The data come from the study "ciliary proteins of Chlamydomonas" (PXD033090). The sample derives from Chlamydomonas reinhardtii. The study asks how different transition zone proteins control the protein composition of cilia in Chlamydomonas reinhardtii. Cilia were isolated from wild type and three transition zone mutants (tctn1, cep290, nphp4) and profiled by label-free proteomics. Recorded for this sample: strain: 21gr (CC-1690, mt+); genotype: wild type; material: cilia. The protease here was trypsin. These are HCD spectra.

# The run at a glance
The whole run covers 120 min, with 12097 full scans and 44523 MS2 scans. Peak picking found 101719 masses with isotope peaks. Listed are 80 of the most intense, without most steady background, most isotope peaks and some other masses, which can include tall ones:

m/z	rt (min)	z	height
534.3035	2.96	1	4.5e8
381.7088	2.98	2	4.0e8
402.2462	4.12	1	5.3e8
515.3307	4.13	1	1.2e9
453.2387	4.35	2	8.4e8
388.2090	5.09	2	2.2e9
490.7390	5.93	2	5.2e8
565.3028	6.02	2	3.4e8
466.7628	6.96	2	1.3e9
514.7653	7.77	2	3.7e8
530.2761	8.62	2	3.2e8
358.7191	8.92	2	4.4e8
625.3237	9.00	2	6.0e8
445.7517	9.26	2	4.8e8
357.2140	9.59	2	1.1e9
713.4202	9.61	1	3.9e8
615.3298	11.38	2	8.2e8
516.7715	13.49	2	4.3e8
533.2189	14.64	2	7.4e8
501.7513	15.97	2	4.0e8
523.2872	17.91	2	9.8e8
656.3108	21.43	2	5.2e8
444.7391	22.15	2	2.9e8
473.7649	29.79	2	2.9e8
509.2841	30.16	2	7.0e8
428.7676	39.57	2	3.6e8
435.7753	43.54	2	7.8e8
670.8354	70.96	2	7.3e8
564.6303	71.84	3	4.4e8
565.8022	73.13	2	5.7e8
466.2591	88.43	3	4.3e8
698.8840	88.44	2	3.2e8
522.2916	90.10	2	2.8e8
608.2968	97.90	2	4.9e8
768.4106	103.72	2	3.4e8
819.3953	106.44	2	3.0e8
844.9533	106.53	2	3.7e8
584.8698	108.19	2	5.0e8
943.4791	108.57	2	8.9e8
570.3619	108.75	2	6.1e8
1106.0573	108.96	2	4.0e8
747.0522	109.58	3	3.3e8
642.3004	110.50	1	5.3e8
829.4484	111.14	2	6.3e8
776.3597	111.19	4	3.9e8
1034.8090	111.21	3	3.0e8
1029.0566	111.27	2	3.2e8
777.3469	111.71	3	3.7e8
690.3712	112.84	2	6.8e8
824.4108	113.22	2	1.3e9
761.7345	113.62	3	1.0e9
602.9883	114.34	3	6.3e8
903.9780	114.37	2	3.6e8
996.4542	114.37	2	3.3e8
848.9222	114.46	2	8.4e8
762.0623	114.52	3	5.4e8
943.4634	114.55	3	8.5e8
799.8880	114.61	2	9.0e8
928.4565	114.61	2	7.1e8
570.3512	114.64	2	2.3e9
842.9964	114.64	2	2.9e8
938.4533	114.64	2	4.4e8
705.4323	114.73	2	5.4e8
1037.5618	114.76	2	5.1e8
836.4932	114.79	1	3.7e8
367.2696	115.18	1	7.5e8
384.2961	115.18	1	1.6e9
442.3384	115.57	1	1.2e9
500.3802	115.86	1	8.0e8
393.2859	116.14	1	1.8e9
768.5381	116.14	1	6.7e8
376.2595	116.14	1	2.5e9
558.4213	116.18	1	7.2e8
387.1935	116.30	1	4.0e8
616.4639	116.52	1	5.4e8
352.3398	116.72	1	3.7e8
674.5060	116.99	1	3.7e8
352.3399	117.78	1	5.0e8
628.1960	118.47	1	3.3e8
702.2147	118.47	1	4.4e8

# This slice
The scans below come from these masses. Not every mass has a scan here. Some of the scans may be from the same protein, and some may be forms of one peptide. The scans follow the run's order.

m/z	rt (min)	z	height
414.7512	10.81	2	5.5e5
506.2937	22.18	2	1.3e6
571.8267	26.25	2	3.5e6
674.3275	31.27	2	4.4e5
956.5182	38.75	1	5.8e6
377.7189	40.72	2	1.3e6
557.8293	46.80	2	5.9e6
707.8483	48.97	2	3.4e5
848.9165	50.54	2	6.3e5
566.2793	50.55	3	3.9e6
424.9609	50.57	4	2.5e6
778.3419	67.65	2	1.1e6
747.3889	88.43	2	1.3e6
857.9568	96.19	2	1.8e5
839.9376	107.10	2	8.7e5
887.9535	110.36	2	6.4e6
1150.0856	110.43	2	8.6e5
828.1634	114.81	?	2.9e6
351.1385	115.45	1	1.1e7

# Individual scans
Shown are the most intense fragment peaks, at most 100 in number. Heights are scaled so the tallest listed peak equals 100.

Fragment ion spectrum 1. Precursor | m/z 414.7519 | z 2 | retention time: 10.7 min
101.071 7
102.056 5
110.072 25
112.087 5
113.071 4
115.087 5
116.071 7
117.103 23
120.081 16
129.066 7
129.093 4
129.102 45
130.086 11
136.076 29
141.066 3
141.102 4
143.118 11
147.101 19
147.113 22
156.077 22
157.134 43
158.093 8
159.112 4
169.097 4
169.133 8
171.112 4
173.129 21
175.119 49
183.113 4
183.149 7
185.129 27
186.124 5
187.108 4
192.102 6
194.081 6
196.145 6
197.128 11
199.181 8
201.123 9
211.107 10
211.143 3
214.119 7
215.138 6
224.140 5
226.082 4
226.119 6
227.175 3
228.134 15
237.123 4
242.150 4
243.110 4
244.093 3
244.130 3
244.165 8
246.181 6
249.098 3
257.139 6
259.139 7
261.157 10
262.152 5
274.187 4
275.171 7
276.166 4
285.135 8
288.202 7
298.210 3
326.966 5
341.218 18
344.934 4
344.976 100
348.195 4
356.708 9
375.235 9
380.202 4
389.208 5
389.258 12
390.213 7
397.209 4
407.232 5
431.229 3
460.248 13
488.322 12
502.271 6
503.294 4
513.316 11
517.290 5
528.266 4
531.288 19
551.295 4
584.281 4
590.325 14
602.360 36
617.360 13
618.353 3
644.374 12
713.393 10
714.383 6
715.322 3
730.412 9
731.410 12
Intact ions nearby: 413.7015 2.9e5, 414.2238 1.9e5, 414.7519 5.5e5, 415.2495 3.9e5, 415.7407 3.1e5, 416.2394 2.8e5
Peak assignments: 147.113: y(1)+ | 261.157: y(2)+ | 389.208: y(4)+ | 460.248: y(5)+ | 531.288: y(6)+ | 644.374: y(7)+ | 185.129: b(2)+ | 298.210: b(3)+ | 129.102: y(1)-H2O+ | 130.086: y(1)-NH3+ | 244.130: y(2)-NH3+ | 157.134: a(2)+
Putative IDs: {"ALLAAGANK": 0.65, "ALIAAGANK": 0.20}
Leucine and isoleucine cannot be told apart here.
From: Heterokaryon incompatibility domain-containing protein (CHLRE_05g245500v5, A0A2K3DS71)

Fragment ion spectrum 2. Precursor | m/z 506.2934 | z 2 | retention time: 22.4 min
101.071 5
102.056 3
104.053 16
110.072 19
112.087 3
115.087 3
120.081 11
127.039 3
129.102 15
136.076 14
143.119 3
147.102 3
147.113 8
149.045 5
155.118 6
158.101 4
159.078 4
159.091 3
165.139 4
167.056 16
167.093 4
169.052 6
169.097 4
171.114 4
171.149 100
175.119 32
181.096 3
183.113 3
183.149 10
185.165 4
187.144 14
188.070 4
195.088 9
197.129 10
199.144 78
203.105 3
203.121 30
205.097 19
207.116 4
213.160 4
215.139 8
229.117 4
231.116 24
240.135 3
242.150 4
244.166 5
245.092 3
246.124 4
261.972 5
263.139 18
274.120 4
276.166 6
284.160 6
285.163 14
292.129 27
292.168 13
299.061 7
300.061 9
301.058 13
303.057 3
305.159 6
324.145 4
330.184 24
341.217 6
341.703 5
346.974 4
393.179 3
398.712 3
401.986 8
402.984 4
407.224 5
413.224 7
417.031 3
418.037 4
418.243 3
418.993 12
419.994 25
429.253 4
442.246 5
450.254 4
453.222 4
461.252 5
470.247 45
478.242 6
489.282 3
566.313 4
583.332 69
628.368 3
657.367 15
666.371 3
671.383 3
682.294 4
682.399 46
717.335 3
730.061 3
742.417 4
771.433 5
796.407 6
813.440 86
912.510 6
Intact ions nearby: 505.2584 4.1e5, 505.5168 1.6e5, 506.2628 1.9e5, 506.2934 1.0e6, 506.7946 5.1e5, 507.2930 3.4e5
Peak assignments: 175.119: y(1)+ | 276.166: y(2)+ | 413.224: y(3)+ | 470.247: y(4)+ | 583.332: y(5)+ | 292.168: y(5)++ | 682.399: y(6)+ | 341.703: y(6)++ | 813.440: y(7)+ | 407.224: y(7)++ | 912.510: y(8)+ | 199.144: b(2)+ | 330.184: b(3)+ | 429.253: b(4)+ | 453.222: y(4)-NH3+ | 796.407: y(7)-NH3+ | 398.712: y(7)-NH3++ | 171.149: a(2)+ | 143.119: internal LG-CO | 167.093: internal GH-CO | 171.114: internal LG | 185.165: internal VL-CO | 195.088: internal GH | 203.121: internal VM-CO | 213.160: internal VL | 231.116: internal VM | 104.053: Imm-M | 110.072: Imm-H | 112.087: Imm-R-NH3
Putative IDs: {"VVMVLGHTR": 0.99}
From: Carbonic anhydrase (Cah6, Q6S7R9)

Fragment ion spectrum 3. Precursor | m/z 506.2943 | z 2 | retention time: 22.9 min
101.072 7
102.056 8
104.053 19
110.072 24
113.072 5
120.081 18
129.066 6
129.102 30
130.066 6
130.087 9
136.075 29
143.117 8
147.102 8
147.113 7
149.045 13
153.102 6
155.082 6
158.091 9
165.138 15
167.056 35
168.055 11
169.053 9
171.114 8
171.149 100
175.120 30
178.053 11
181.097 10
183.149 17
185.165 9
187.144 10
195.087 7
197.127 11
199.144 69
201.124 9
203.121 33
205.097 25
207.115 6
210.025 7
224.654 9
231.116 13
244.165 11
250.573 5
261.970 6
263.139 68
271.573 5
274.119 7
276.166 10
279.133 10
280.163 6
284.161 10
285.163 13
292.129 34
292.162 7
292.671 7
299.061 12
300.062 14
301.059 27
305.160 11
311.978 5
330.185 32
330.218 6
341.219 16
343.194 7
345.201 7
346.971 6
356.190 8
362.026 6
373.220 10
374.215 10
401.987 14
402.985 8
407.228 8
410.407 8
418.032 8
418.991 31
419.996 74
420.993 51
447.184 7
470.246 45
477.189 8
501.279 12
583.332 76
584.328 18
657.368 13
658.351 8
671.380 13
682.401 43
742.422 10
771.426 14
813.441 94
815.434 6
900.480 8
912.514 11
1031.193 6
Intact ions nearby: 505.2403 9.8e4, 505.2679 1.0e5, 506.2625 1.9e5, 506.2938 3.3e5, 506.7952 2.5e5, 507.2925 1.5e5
The same precursor as scan 2. The peaks in common include scan 2's y(1)+, y(2)+, y(4)+, y(5)+, y(6)+, y(7)+, y(7)++ and y(8)+.
Peak assignments: 175.120: y(1)+ | 276.166: y(2)+ | 470.246: y(4)+ | 583.332: y(5)+ | 682.401: y(6)+ | 813.441: y(7)+ | 407.228: y(7)++ | 912.514: y(8)+ | 199.144: b(2)+ | 330.185: b(3)+ | 158.091: y(1)-NH3+ | 171.149: a(2)+ | 104.053: Imm-M | 110.072: Imm-H
Putative IDs: {"VVMVLGHTR": 0.99}
From: Carbonic anhydrase (Cah6, Q6S7R9)

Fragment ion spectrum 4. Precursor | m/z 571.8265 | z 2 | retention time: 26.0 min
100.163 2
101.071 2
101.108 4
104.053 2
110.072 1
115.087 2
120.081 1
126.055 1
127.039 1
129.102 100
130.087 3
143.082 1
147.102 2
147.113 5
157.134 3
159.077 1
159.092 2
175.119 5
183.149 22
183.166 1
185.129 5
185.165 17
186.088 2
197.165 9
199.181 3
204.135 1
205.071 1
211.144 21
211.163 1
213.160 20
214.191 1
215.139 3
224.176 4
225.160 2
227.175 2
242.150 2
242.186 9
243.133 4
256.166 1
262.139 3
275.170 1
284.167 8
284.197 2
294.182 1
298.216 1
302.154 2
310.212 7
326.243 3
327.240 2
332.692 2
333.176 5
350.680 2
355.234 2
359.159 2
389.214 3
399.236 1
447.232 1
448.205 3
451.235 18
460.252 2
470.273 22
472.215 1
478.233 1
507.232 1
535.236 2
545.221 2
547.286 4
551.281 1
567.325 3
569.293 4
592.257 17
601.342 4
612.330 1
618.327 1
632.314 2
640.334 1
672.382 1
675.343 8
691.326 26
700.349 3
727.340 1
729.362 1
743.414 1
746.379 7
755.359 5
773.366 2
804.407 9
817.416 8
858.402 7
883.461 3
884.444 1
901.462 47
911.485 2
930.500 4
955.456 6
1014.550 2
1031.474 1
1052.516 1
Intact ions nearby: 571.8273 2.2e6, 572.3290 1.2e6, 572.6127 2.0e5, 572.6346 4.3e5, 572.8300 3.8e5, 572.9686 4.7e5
Peak assignments: 147.113: y(1)+ | 204.135: y(2)+ | 275.170: y(3)+ | 389.214: y(4)+ | 460.252: y(5)+ | 547.286: y(6)+ | 618.327: y(7)+ | 675.343: y(8)+ | 746.379: y(9)+ | 817.416: y(10)+ | 930.500: y(11)+ | 213.160: b(2)+ | 326.243: b(3)+ | 129.102: y(1)-H2O+ | 130.087: y(1)-NH3+ | 185.165: a(2)+ | 101.108: Imm-K
Putative IDs: {"VLLAAGASANAGK": 0.90}
From: Heterokaryon incompatibility domain-containing protein (CHLRE_05g245500v5, A0A2K3DS71)
Likely co-fragmented peptide: KIPLVGSDADK (2+), giving 242.186: b(2)+ | 262.139: y(2)+ | 333.176: y(3)+ | 448.205: y(4)+ | 535.236: y(5)+ | 592.257: y(6)+ | 691.326: y(7)+ | 804.407: y(8)+ | 901.462: y(9)+ | 1014.550: y(10)+

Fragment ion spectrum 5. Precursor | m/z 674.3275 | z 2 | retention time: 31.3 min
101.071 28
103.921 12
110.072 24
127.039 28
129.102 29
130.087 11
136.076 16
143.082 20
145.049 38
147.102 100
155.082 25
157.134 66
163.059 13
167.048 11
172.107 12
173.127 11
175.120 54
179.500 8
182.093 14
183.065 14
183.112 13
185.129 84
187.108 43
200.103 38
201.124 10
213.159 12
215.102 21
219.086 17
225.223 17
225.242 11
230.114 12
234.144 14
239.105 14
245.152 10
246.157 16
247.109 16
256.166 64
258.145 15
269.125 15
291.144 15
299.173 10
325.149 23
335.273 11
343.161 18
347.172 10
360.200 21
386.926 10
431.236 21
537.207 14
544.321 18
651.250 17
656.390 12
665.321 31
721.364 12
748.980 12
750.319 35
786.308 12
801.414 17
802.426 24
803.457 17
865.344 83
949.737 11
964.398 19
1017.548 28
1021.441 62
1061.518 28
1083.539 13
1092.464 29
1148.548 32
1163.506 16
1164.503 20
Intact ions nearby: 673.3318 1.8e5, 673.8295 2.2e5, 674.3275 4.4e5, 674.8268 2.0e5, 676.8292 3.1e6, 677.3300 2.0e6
Peak assignments: 175.120: y(1)+ | 537.207: y(4)+ | 651.250: y(5)+ | 750.319: y(6)+ | 865.344: y(7)+ | 964.398: y(8)+ | 1021.441: y(9)+ | 1092.464: y(10)+ | 1163.506: y(11)+ | 185.129: b(2)+ | 256.166: b(3)+ | 157.134: a(2)+ | 665.321: precursor-H2O++ | 200.103: internal AAG | 299.173: internal AAGV | 343.161: internal AGVD | 1164.503: y(11)+ isotope
Putative IDs: {"ALAAGVDVNSC(cam)DR": 0.90}
From: Heterokaryon incompatibility domain-containing protein (CHLRE_05g245500v5, A0A2K3DS71)

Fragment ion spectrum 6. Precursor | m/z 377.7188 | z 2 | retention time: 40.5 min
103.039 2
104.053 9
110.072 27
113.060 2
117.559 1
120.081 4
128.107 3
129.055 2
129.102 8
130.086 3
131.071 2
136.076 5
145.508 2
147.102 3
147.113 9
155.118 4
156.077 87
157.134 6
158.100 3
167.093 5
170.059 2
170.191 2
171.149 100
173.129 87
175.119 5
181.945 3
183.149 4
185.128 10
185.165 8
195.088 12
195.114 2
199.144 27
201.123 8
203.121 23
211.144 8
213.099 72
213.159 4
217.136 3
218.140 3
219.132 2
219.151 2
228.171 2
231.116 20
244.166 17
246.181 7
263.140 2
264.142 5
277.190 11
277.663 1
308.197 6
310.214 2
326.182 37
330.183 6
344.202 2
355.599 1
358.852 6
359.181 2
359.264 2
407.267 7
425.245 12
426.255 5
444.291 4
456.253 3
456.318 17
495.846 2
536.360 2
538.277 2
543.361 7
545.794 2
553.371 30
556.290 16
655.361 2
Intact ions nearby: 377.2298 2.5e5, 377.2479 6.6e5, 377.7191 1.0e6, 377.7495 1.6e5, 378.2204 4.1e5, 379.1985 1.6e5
Relative to scan 2, the neutral mass is about 257.15 Da lighter. Shared peaks include scan 2's b(2)+ and b(3)+. Shifted by that mass: that scan's y(3)+ to 156.077 (y(1)+ here), y(4)+ to 213.099 (y(2)+ here), y(5)+ to 326.182 (y(3)+ here), y(6)+ to 425.245 (y(4)+ here), y(7)+ to 556.290 (y(5)+ here).
Peak assignments: 156.077: y(1)+ | 213.099: y(2)+ | 326.182: y(3)+ | 425.245: y(4)+ | 556.290: y(5)+ | 655.361: y(6)+ | 199.144: b(2)+ | 330.183: b(3)+ | 195.088: y(2)-H2O+ | 171.149: a(2)+ | 185.165: internal VL-CO | 203.121: internal VM-CO | 213.159: internal VL | 231.116: internal VM | 344.202: internal MVL | 104.053: Imm-M | 110.072: Imm-H
Putative IDs: {"VVMVLGH": 0.99}
From: Carbonic anhydrase (Cah6, Q6S7R9)

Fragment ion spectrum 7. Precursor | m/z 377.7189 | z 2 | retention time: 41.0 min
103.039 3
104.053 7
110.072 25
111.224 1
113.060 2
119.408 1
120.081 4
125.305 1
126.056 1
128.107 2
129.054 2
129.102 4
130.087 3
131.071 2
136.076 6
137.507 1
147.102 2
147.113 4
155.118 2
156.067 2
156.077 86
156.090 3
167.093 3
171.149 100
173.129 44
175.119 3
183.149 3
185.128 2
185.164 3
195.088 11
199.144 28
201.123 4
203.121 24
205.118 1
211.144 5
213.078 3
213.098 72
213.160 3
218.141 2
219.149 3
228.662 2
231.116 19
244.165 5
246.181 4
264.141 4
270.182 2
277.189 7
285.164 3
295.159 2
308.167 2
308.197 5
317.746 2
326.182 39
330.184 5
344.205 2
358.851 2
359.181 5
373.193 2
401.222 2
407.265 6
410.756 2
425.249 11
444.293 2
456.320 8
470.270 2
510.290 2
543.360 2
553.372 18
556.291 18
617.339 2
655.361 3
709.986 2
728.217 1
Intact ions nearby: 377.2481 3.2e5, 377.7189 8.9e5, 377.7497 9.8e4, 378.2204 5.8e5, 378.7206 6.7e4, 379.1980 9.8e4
The same precursor as scan 6. Recurring here: that scan's b(2)+, b(3)+, y(1)+, y(2)+, y(3)+, y(4)+, y(5)+ and y(6)+.
Peak assignments: 156.077: y(1)+ | 213.098: y(2)+ | 326.182: y(3)+ | 425.249: y(4)+ | 556.291: y(5)+ | 655.361: y(6)+ | 199.144: b(2)+ | 330.184: b(3)+ | 195.088: y(2)-H2O+ | 171.149: a(2)+ | 185.164: internal VL-CO | 203.121: internal VM-CO | 213.160: internal VL | 231.116: internal VM | 270.182: internal VLG | 401.222: internal MVLG | 104.053: Imm-M | 110.072: Imm-H
Putative IDs: {"VVMVLGH": 0.99}
From: Carbonic anhydrase (Cah6, Q6S7R9)

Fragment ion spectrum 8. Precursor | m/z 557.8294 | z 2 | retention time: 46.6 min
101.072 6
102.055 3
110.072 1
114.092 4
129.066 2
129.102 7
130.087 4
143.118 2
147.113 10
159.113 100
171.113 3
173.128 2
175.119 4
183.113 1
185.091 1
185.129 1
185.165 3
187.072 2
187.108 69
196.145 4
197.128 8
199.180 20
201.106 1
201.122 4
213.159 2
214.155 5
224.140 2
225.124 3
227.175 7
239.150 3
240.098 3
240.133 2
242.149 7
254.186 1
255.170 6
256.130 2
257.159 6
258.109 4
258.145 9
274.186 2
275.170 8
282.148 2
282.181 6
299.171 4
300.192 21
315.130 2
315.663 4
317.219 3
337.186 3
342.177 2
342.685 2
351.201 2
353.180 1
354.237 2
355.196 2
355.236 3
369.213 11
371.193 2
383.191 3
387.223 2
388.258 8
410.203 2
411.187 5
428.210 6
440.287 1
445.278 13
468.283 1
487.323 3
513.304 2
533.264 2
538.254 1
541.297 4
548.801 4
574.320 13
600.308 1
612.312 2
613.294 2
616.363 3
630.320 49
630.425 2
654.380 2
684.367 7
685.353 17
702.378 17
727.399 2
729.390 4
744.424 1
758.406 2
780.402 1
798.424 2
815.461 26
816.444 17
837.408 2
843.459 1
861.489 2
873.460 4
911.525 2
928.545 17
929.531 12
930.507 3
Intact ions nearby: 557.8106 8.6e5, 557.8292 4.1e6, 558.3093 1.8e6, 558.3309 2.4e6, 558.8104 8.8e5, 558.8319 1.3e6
Peak assignments: 147.113: y(1)+ | 275.170: y(2)+ | 388.258: y(3)+ | 445.278: y(4)+ | 574.320: y(5)+ | 702.378: y(6)+ | 815.461: y(7)+ | 928.545: y(8)+ | 187.108: b(2)+ | 300.192: b(3)+ | 727.399: b(7)+ | 129.102: y(1)-H2O+ | 130.087: y(1)-NH3+ | 257.159: y(2)-H2O+ | 258.145: y(2)-NH3+ | 684.367: y(6)-H2O+ | 685.353: y(6)-NH3+ | 342.685: y(6)-H2O++ | 911.525: y(8)-NH3+ | 282.181: b(3)-H2O+ | 159.113: a(2)+ | 143.118: internal GL-CO | 171.113: internal GL | 185.165: internal VI-CO | 187.072: internal EG | 199.180: internal II-CO | 213.159: internal VI | 214.155: internal IQ-CO | 227.175: internal II | 240.098: internal QE-H2O | 242.149: internal IQ | 258.109: internal QE | 299.171: internal GLQ | 315.130: internal QEG | 353.180: internal IQE-H2O | 355.236: internal IIQ | 371.193: internal IQE | 101.072: Imm-Q | 102.055: Imm-E
Putative IDs: {"SVIIQEGLQK": 0.99}
From: Carbonic anhydrase (Cah6, Q6S7R9)

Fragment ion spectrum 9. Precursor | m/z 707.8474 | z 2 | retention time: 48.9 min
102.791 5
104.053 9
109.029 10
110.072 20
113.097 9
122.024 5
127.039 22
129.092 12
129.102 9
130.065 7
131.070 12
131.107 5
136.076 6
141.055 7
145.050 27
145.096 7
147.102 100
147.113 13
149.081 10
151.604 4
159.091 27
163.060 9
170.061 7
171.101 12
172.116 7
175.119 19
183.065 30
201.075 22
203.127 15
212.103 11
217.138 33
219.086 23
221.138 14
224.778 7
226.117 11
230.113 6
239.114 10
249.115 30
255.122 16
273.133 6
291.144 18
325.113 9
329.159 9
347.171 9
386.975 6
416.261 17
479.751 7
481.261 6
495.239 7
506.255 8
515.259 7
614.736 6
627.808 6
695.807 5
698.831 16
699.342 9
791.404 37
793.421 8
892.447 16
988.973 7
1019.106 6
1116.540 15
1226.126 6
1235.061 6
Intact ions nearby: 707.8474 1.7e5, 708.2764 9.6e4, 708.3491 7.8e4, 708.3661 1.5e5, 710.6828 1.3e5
Peak assignments: 175.119: y(1)+ | 416.261: y(4)+ | 791.404: y(7)+ | 892.447: y(8)+ | 515.259: y(9)++ | 329.159: b(3)+ | 506.255: y(9)-H2O++ | 627.808: y(11)-H2O++ | 110.072: Imm-H | 136.076: Imm-Y | 159.091: Imm-W
Putative IDs: {"AAWGHTPYDAAVR": 0.90}
From: Heterokaryon incompatibility domain-containing protein (CHLRE_05g245500v5, A0A2K3DS71)

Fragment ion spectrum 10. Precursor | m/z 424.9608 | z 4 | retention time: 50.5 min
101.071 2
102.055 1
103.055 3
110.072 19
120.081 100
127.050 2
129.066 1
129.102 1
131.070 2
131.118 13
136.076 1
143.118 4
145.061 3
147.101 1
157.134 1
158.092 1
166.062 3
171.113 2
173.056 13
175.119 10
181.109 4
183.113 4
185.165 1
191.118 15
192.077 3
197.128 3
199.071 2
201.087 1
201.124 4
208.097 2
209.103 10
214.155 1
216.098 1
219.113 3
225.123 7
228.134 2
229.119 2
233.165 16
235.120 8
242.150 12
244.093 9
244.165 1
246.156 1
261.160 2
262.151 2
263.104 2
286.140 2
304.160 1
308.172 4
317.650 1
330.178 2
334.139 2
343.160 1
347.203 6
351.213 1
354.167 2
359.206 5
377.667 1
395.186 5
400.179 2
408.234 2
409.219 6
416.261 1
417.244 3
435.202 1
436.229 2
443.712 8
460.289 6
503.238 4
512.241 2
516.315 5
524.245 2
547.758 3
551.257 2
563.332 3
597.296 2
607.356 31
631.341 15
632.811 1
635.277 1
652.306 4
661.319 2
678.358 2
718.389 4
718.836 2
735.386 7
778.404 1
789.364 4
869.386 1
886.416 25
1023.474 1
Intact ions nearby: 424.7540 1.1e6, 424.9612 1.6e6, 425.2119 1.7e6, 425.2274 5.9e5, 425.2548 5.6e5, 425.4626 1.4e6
Peak assignments: 175.119: y(1)+ | 262.151: y(2)+ | 409.219: y(3)+ | 524.245: y(4)+ | 652.306: y(5)+ | 789.364: y(6)+ | 395.186: y(6)++ | 886.416: y(7)+ | 443.712: y(7)++ | 1023.474: y(8)+ | 512.241: y(8)++ | 547.758: y(9)++ | 597.296: y(10)++ | 632.811: y(11)++ | 661.319: y(12)++ | 718.836: y(13)++ | 261.160: b(2)+ | 158.092: y(1)-NH3+ | 635.277: y(5)-NH3+ | 317.650: y(5)-H2O++ | 869.386: y(7)-NH3+ | 435.202: y(7)-NH3++ | 503.238: y(8)-H2O++ | 233.165: a(2)+ | 129.066: internal GA | 143.118: internal AV-CO | 145.061: internal DG-CO | 171.113: internal AV | 173.056: internal DG | 181.109: internal AH-CO | 201.124: internal LD-CO | 209.103: internal AH | 216.098: internal QD-CO | 228.134: internal GAV | 229.119: internal LD | 235.120: internal HP | 242.150: internal AVA | 244.093: internal QD | 263.104: internal DF | 286.140: internal LDG | 308.172: internal VAH | 343.160: internal DGAV | 101.071: Imm-Q | 110.072: Imm-H | 120.081: Imm-F
Putative IDs: {"FLDGAVAHPHQDFSR": 0.99}
From: Carbonic anhydrase (Cah6, Q6S7R9)

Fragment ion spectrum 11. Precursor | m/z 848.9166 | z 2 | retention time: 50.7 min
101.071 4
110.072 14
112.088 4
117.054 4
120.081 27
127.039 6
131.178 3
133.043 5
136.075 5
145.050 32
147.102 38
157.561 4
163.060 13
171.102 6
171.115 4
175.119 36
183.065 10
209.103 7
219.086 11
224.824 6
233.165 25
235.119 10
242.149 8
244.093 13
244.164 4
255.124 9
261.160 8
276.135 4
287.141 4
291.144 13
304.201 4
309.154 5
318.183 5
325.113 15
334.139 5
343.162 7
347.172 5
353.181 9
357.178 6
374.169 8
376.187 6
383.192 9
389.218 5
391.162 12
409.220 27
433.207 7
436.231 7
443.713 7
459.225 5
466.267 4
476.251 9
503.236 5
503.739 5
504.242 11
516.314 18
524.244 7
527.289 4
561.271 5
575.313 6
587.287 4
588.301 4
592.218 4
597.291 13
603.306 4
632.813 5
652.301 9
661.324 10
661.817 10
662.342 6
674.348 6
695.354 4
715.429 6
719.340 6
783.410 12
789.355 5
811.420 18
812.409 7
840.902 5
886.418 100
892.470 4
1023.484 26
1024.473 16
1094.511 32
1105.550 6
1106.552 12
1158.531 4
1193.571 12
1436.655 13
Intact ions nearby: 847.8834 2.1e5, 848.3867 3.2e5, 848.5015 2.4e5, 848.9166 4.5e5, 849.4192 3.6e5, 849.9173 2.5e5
Same neutral mass as scan 10, in a different charge state and at about the same time. Shared peaks include scan 10's y(5)+, y(6)+, y(7)+, y(7)++, y(8)+, y(10)++, y(11)++ and y(12)++.
Peak assignments: 175.119: y(1)+ | 409.220: y(3)+ | 524.244: y(4)+ | 652.301: y(5)+ | 789.355: y(6)+ | 886.418: y(7)+ | 443.713: y(7)++ | 1023.484: y(8)+ | 1094.511: y(9)+ | 1193.571: y(10)+ | 597.291: y(10)++ | 632.813: y(11)++ | 661.324: y(12)++ | 1436.655: y(13)+ | 261.160: b(2)+ | 376.187: b(3)+ | 433.207: b(4)+ | 504.242: b(5)+ | 603.306: b(6)+ | 674.348: b(7)+ | 811.420: b(8)+ | 587.287: b(11)++ | 503.236: y(8)-H2O++ | 233.165: a(2)+ | 476.251: a(5)+ | 783.410: a(8)+ | 209.103: internal AH | 235.119: internal HP | 242.149: internal AVA | 244.093: internal QD | 343.162: internal DGAV | 357.178: internal LDGA | 391.162: internal QDF | 101.071: Imm-Q | 110.072: Imm-H | 112.088: Imm-R-NH3 | 120.081: Imm-F | 503.739: y(8)-H2O++ isotope
Putative IDs: {"FLDGAVAHPHQDFSR": 0.99}
From: Carbonic anhydrase (Cah6, Q6S7R9)

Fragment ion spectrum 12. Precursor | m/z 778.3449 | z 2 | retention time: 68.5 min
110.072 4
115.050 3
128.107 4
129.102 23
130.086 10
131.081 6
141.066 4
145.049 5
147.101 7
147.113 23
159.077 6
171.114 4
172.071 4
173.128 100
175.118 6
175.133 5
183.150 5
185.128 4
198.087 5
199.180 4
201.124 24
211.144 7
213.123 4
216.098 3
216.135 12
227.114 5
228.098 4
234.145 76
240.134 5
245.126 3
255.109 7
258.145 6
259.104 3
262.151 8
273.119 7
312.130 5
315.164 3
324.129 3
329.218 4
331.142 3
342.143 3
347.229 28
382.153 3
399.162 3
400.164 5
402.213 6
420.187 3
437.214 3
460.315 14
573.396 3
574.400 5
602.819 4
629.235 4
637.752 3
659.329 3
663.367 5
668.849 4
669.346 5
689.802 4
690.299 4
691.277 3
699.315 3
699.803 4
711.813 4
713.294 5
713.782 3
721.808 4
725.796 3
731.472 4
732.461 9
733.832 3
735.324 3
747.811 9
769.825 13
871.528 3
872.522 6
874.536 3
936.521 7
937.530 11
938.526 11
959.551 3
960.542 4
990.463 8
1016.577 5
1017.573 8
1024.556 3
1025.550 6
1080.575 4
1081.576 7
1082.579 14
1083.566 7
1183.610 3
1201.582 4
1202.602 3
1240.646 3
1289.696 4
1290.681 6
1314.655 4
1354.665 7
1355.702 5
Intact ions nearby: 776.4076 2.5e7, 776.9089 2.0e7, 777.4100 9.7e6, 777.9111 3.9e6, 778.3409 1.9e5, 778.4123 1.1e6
Peak assignments: nothing assigned
Putative IDs: not identified

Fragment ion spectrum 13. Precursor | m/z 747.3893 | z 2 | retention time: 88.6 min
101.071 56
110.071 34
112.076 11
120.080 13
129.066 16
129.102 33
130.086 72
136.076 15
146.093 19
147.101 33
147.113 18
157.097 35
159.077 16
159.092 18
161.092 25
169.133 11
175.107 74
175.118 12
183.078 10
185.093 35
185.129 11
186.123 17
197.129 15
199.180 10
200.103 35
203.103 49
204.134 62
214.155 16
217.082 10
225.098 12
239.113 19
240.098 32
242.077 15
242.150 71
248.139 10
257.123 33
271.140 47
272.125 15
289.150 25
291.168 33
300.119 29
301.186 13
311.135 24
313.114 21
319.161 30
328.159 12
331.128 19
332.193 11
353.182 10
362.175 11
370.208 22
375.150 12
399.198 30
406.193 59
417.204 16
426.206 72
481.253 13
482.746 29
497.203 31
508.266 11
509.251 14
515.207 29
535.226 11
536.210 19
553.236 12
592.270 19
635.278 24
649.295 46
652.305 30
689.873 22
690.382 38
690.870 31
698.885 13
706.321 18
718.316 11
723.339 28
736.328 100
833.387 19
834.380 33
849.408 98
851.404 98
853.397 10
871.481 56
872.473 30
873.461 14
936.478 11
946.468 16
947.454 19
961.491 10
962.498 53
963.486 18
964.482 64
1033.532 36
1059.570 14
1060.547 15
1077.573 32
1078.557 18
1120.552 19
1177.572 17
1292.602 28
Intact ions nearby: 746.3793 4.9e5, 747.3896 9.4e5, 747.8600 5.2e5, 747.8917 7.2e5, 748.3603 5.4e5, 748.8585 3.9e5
Peak assignments: 161.092: y(2)+ | 289.150: y(3)+ | 417.204: y(4)+ | 553.236: b(5)+ | 652.305: b(6)+ | 723.339: b(7)+ | 362.175: b(7)++ | 851.404: b(8)+ | 426.206: b(8)++ | 964.482: b(9)+ | 482.746: b(9)++ | 1077.573: b(10)+ | 271.140: y(3)-H2O+ | 272.125: y(3)-NH3+ | 399.198: y(4)-H2O+ | 535.226: b(5)-H2O+ | 536.210: b(5)-NH3+ | 635.278: b(6)-NH3+ | 706.321: b(7)-NH3+ | 833.387: b(8)-H2O+ | 834.380: b(8)-NH3+ | 946.468: b(9)-H2O+ | 947.454: b(9)-NH3+ | 1060.547: b(10)-NH3+ | 101.071: a(1)+ | 328.159: internal QQA | 370.208: internal LQQ | 110.071: Imm-H
Putative IDs: {"QGHTEVAQILQQAA": 0.99}
From: Heterokaryon incompatibility domain-containing protein (CHLRE_05g245500v5, A0A2K3DS71)

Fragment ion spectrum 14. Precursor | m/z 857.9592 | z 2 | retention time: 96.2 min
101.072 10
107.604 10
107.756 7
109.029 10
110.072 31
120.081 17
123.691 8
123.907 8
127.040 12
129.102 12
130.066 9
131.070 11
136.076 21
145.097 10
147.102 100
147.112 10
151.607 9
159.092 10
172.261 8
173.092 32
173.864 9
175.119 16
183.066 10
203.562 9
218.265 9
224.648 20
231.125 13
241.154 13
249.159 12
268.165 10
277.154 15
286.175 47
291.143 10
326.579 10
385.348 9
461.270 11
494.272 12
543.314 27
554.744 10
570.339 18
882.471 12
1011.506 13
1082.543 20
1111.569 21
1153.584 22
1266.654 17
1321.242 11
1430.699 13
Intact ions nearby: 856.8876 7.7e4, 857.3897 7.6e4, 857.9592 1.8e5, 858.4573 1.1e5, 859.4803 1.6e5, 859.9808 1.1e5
Peak assignments: 147.112: y(1)+ | 882.471: y(8)+ | 1011.506: y(9)+ | 1082.543: y(10)+ | 1153.584: y(11)+ | 1266.654: y(12)+ | 173.092: b(2)+ | 286.175: b(3)+ | 129.102: y(1)-H2O+ | 268.165: b(3)-H2O+ | 145.097: a(2)+ | 110.072: Imm-H | 136.076: Imm-Y
Putative IDs: {"TALYLAAEN(deam)GHVEVVK": 0.80, "something unlisted": 0.20}
From: Heterokaryon incompatibility domain-containing protein (CHLRE_05g245500v5, A0A2K3DS71), if the peptide is right

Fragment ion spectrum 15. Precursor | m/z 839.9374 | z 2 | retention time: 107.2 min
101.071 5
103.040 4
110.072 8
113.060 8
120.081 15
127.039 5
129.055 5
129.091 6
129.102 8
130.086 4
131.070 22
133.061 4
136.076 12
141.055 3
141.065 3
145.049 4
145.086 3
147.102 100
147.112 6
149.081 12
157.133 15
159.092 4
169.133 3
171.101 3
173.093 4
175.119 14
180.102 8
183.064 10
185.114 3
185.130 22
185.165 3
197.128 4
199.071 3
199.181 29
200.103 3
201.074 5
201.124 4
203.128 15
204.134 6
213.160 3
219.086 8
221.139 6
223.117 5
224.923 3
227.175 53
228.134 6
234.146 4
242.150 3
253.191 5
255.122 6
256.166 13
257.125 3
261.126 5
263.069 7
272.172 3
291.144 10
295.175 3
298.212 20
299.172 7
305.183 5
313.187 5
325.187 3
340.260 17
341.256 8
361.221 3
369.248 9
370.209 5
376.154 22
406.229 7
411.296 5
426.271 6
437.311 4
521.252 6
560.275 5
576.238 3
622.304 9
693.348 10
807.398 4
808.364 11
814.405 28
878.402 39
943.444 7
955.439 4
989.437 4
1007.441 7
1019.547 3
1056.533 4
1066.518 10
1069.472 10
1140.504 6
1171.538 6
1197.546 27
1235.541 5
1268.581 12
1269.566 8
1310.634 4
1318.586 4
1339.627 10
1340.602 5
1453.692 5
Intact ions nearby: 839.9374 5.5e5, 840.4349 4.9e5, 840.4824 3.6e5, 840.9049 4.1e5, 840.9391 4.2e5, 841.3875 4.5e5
Peak assignments: 147.112: y(1)+ | 204.134: y(2)+ | 305.183: y(3)+ | 406.229: y(4)+ | 521.252: y(5)+ | 622.304: y(6)+ | 693.348: y(7)+ | 808.364: y(8)+ | 955.439: y(9)+ | 1069.472: y(10)+ | 1140.504: y(11)+ | 1197.546: y(12)+ | 1268.581: y(13)+ | 1339.627: y(14)+ | 227.175: b(2)+ | 340.260: b(3)+ | 411.296: b(4)+ | 129.102: y(1)-H2O+ | 130.086: y(1)-NH3+ | 199.181: a(2)+ | 200.103: internal AAG | 256.166: internal LAA | 298.212: internal LLA | 313.187: internal LAAG | 369.248: internal LLAA | 120.081: Imm-F
Putative IDs: {"LLLAAGANFDATDTTGK": 0.99}
From: Heterokaryon incompatibility domain-containing protein (CHLRE_05g245500v5, A0A2K3DS71)

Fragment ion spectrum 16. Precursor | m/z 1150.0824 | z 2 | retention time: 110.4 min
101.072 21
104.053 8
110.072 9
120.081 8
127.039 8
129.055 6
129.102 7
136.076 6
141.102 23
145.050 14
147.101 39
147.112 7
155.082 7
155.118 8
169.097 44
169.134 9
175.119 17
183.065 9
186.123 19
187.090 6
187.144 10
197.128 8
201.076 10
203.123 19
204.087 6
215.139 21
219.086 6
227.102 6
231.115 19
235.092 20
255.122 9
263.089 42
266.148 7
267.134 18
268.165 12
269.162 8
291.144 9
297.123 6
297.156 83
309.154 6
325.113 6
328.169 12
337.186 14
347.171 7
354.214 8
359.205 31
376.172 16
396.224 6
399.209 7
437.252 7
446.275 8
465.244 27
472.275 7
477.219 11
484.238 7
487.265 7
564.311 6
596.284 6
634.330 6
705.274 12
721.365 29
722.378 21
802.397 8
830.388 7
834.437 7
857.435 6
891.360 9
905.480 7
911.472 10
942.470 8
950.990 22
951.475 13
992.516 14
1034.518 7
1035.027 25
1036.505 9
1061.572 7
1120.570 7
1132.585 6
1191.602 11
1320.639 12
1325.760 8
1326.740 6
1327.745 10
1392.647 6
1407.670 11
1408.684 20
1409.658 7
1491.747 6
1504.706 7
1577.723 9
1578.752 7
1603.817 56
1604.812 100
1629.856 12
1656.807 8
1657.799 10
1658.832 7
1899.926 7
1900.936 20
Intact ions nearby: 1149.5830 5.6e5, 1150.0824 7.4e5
Peak assignments: 175.119: y(1)+ | 359.205: y(3)+ | 487.265: y(4)+ | 634.330: y(5)+ | 721.365: y(6)+ | 834.437: y(7)+ | 905.480: y(8)+ | 992.516: y(9)+ | 1120.570: y(10)+ | 1191.602: y(11)+ | 1320.639: y(12)+ | 1407.670: y(13)+ | 1603.817: y(15)+ | 802.397: y(15)++ | 1899.926: y(18)+ | 1034.518: y(20)++ | 231.115: b(2)+ | 328.169: b(3)+ | 399.209: b(4)+ | 857.435: y(16)-H2O++ | 203.123: a(2)+ | 266.148: internal PAP | 297.156: internal PAQ | 337.186: internal PAPA | 396.224: internal AQPV | 465.244: internal PAPAQ | 484.238: internal PVSEA | 101.072: Imm-Q | 104.053: Imm-M | 120.081: Imm-F | 1035.027: y(20)++ isotope | 1408.684: y(13)+ isotope | 1604.812: y(15)+ isotope | 1900.936: y(18)+ isotope
Putative IDs: {"VMPAPAQPVSEAQSAISFQPSR picked at isotope +1": 0.90, "VMPAPAQ(deam)PVSEAQSAISFQPSR": 0.10}
The extra dalton could be deamidation or an isotope peak.
From: Carbonic anhydrase (Cah6, Q6S7R9)

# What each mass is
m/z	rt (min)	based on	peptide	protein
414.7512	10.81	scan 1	ALLAAGANK (I or L uncertain)	Heterokaryon incompatibility domain-containing protein (A0A2K3DS71)
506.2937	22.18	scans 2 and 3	VVMVLGHTR	Cah6
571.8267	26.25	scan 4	VLLAAGASANAGK	Heterokaryon incompatibility domain-containing protein (A0A2K3DS71)
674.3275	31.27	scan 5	ALAAGVDVNSC(cam)DR	Heterokaryon incompatibility domain-containing protein (A0A2K3DS71)
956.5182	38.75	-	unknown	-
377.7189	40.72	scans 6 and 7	VVMVLGH	Cah6
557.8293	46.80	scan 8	SVIIQEGLQK	Cah6
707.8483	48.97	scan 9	AAWGHTPYDAAVR	Heterokaryon incompatibility domain-containing protein (A0A2K3DS71)
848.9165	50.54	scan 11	FLDGAVAHPHQDFSR	Cah6
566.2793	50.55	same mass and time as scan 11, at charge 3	FLDGAVAHPHQDFSR	Cah6
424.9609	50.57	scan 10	FLDGAVAHPHQDFSR	Cah6
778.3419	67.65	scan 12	unknown	-
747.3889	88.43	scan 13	QGHTEVAQILQQAA	Heterokaryon incompatibility domain-containing protein (A0A2K3DS71)
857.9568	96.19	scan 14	TALYLAAEN(deam)GHVEVVK (uncertain)	Heterokaryon incompatibility domain-containing protein (A0A2K3DS71), if the peptide is right
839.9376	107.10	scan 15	LLLAAGANFDATDTTGK	Heterokaryon incompatibility domain-containing protein (A0A2K3DS71)
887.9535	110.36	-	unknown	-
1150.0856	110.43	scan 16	VMPAPAQPVSEAQSAISFQPSR picked at isotope +1	Cah6
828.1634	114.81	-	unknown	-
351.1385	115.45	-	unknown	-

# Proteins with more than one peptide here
- Scans 1, 4, 5, 9, 13 and 15: 6 peptides of Heterokaryon incompatibility domain-containing protein (CHLRE_05g245500v5, A0A2K3DS71). These scans cover residues 1247-1259, 1311-1327, 1377-1389, 2112-2120 and 2124-2150 of its 2150 residues. Scan 14 may belong here too.
- Scans 2, 3, 6, 7, 8, 10, 11 and 16: 5 peptides of Carbonic anhydrase (Cah6, Q6S7R9). These scans cover residues 19-40, 72-86, 150-158 and 226-235 of its 264 residues.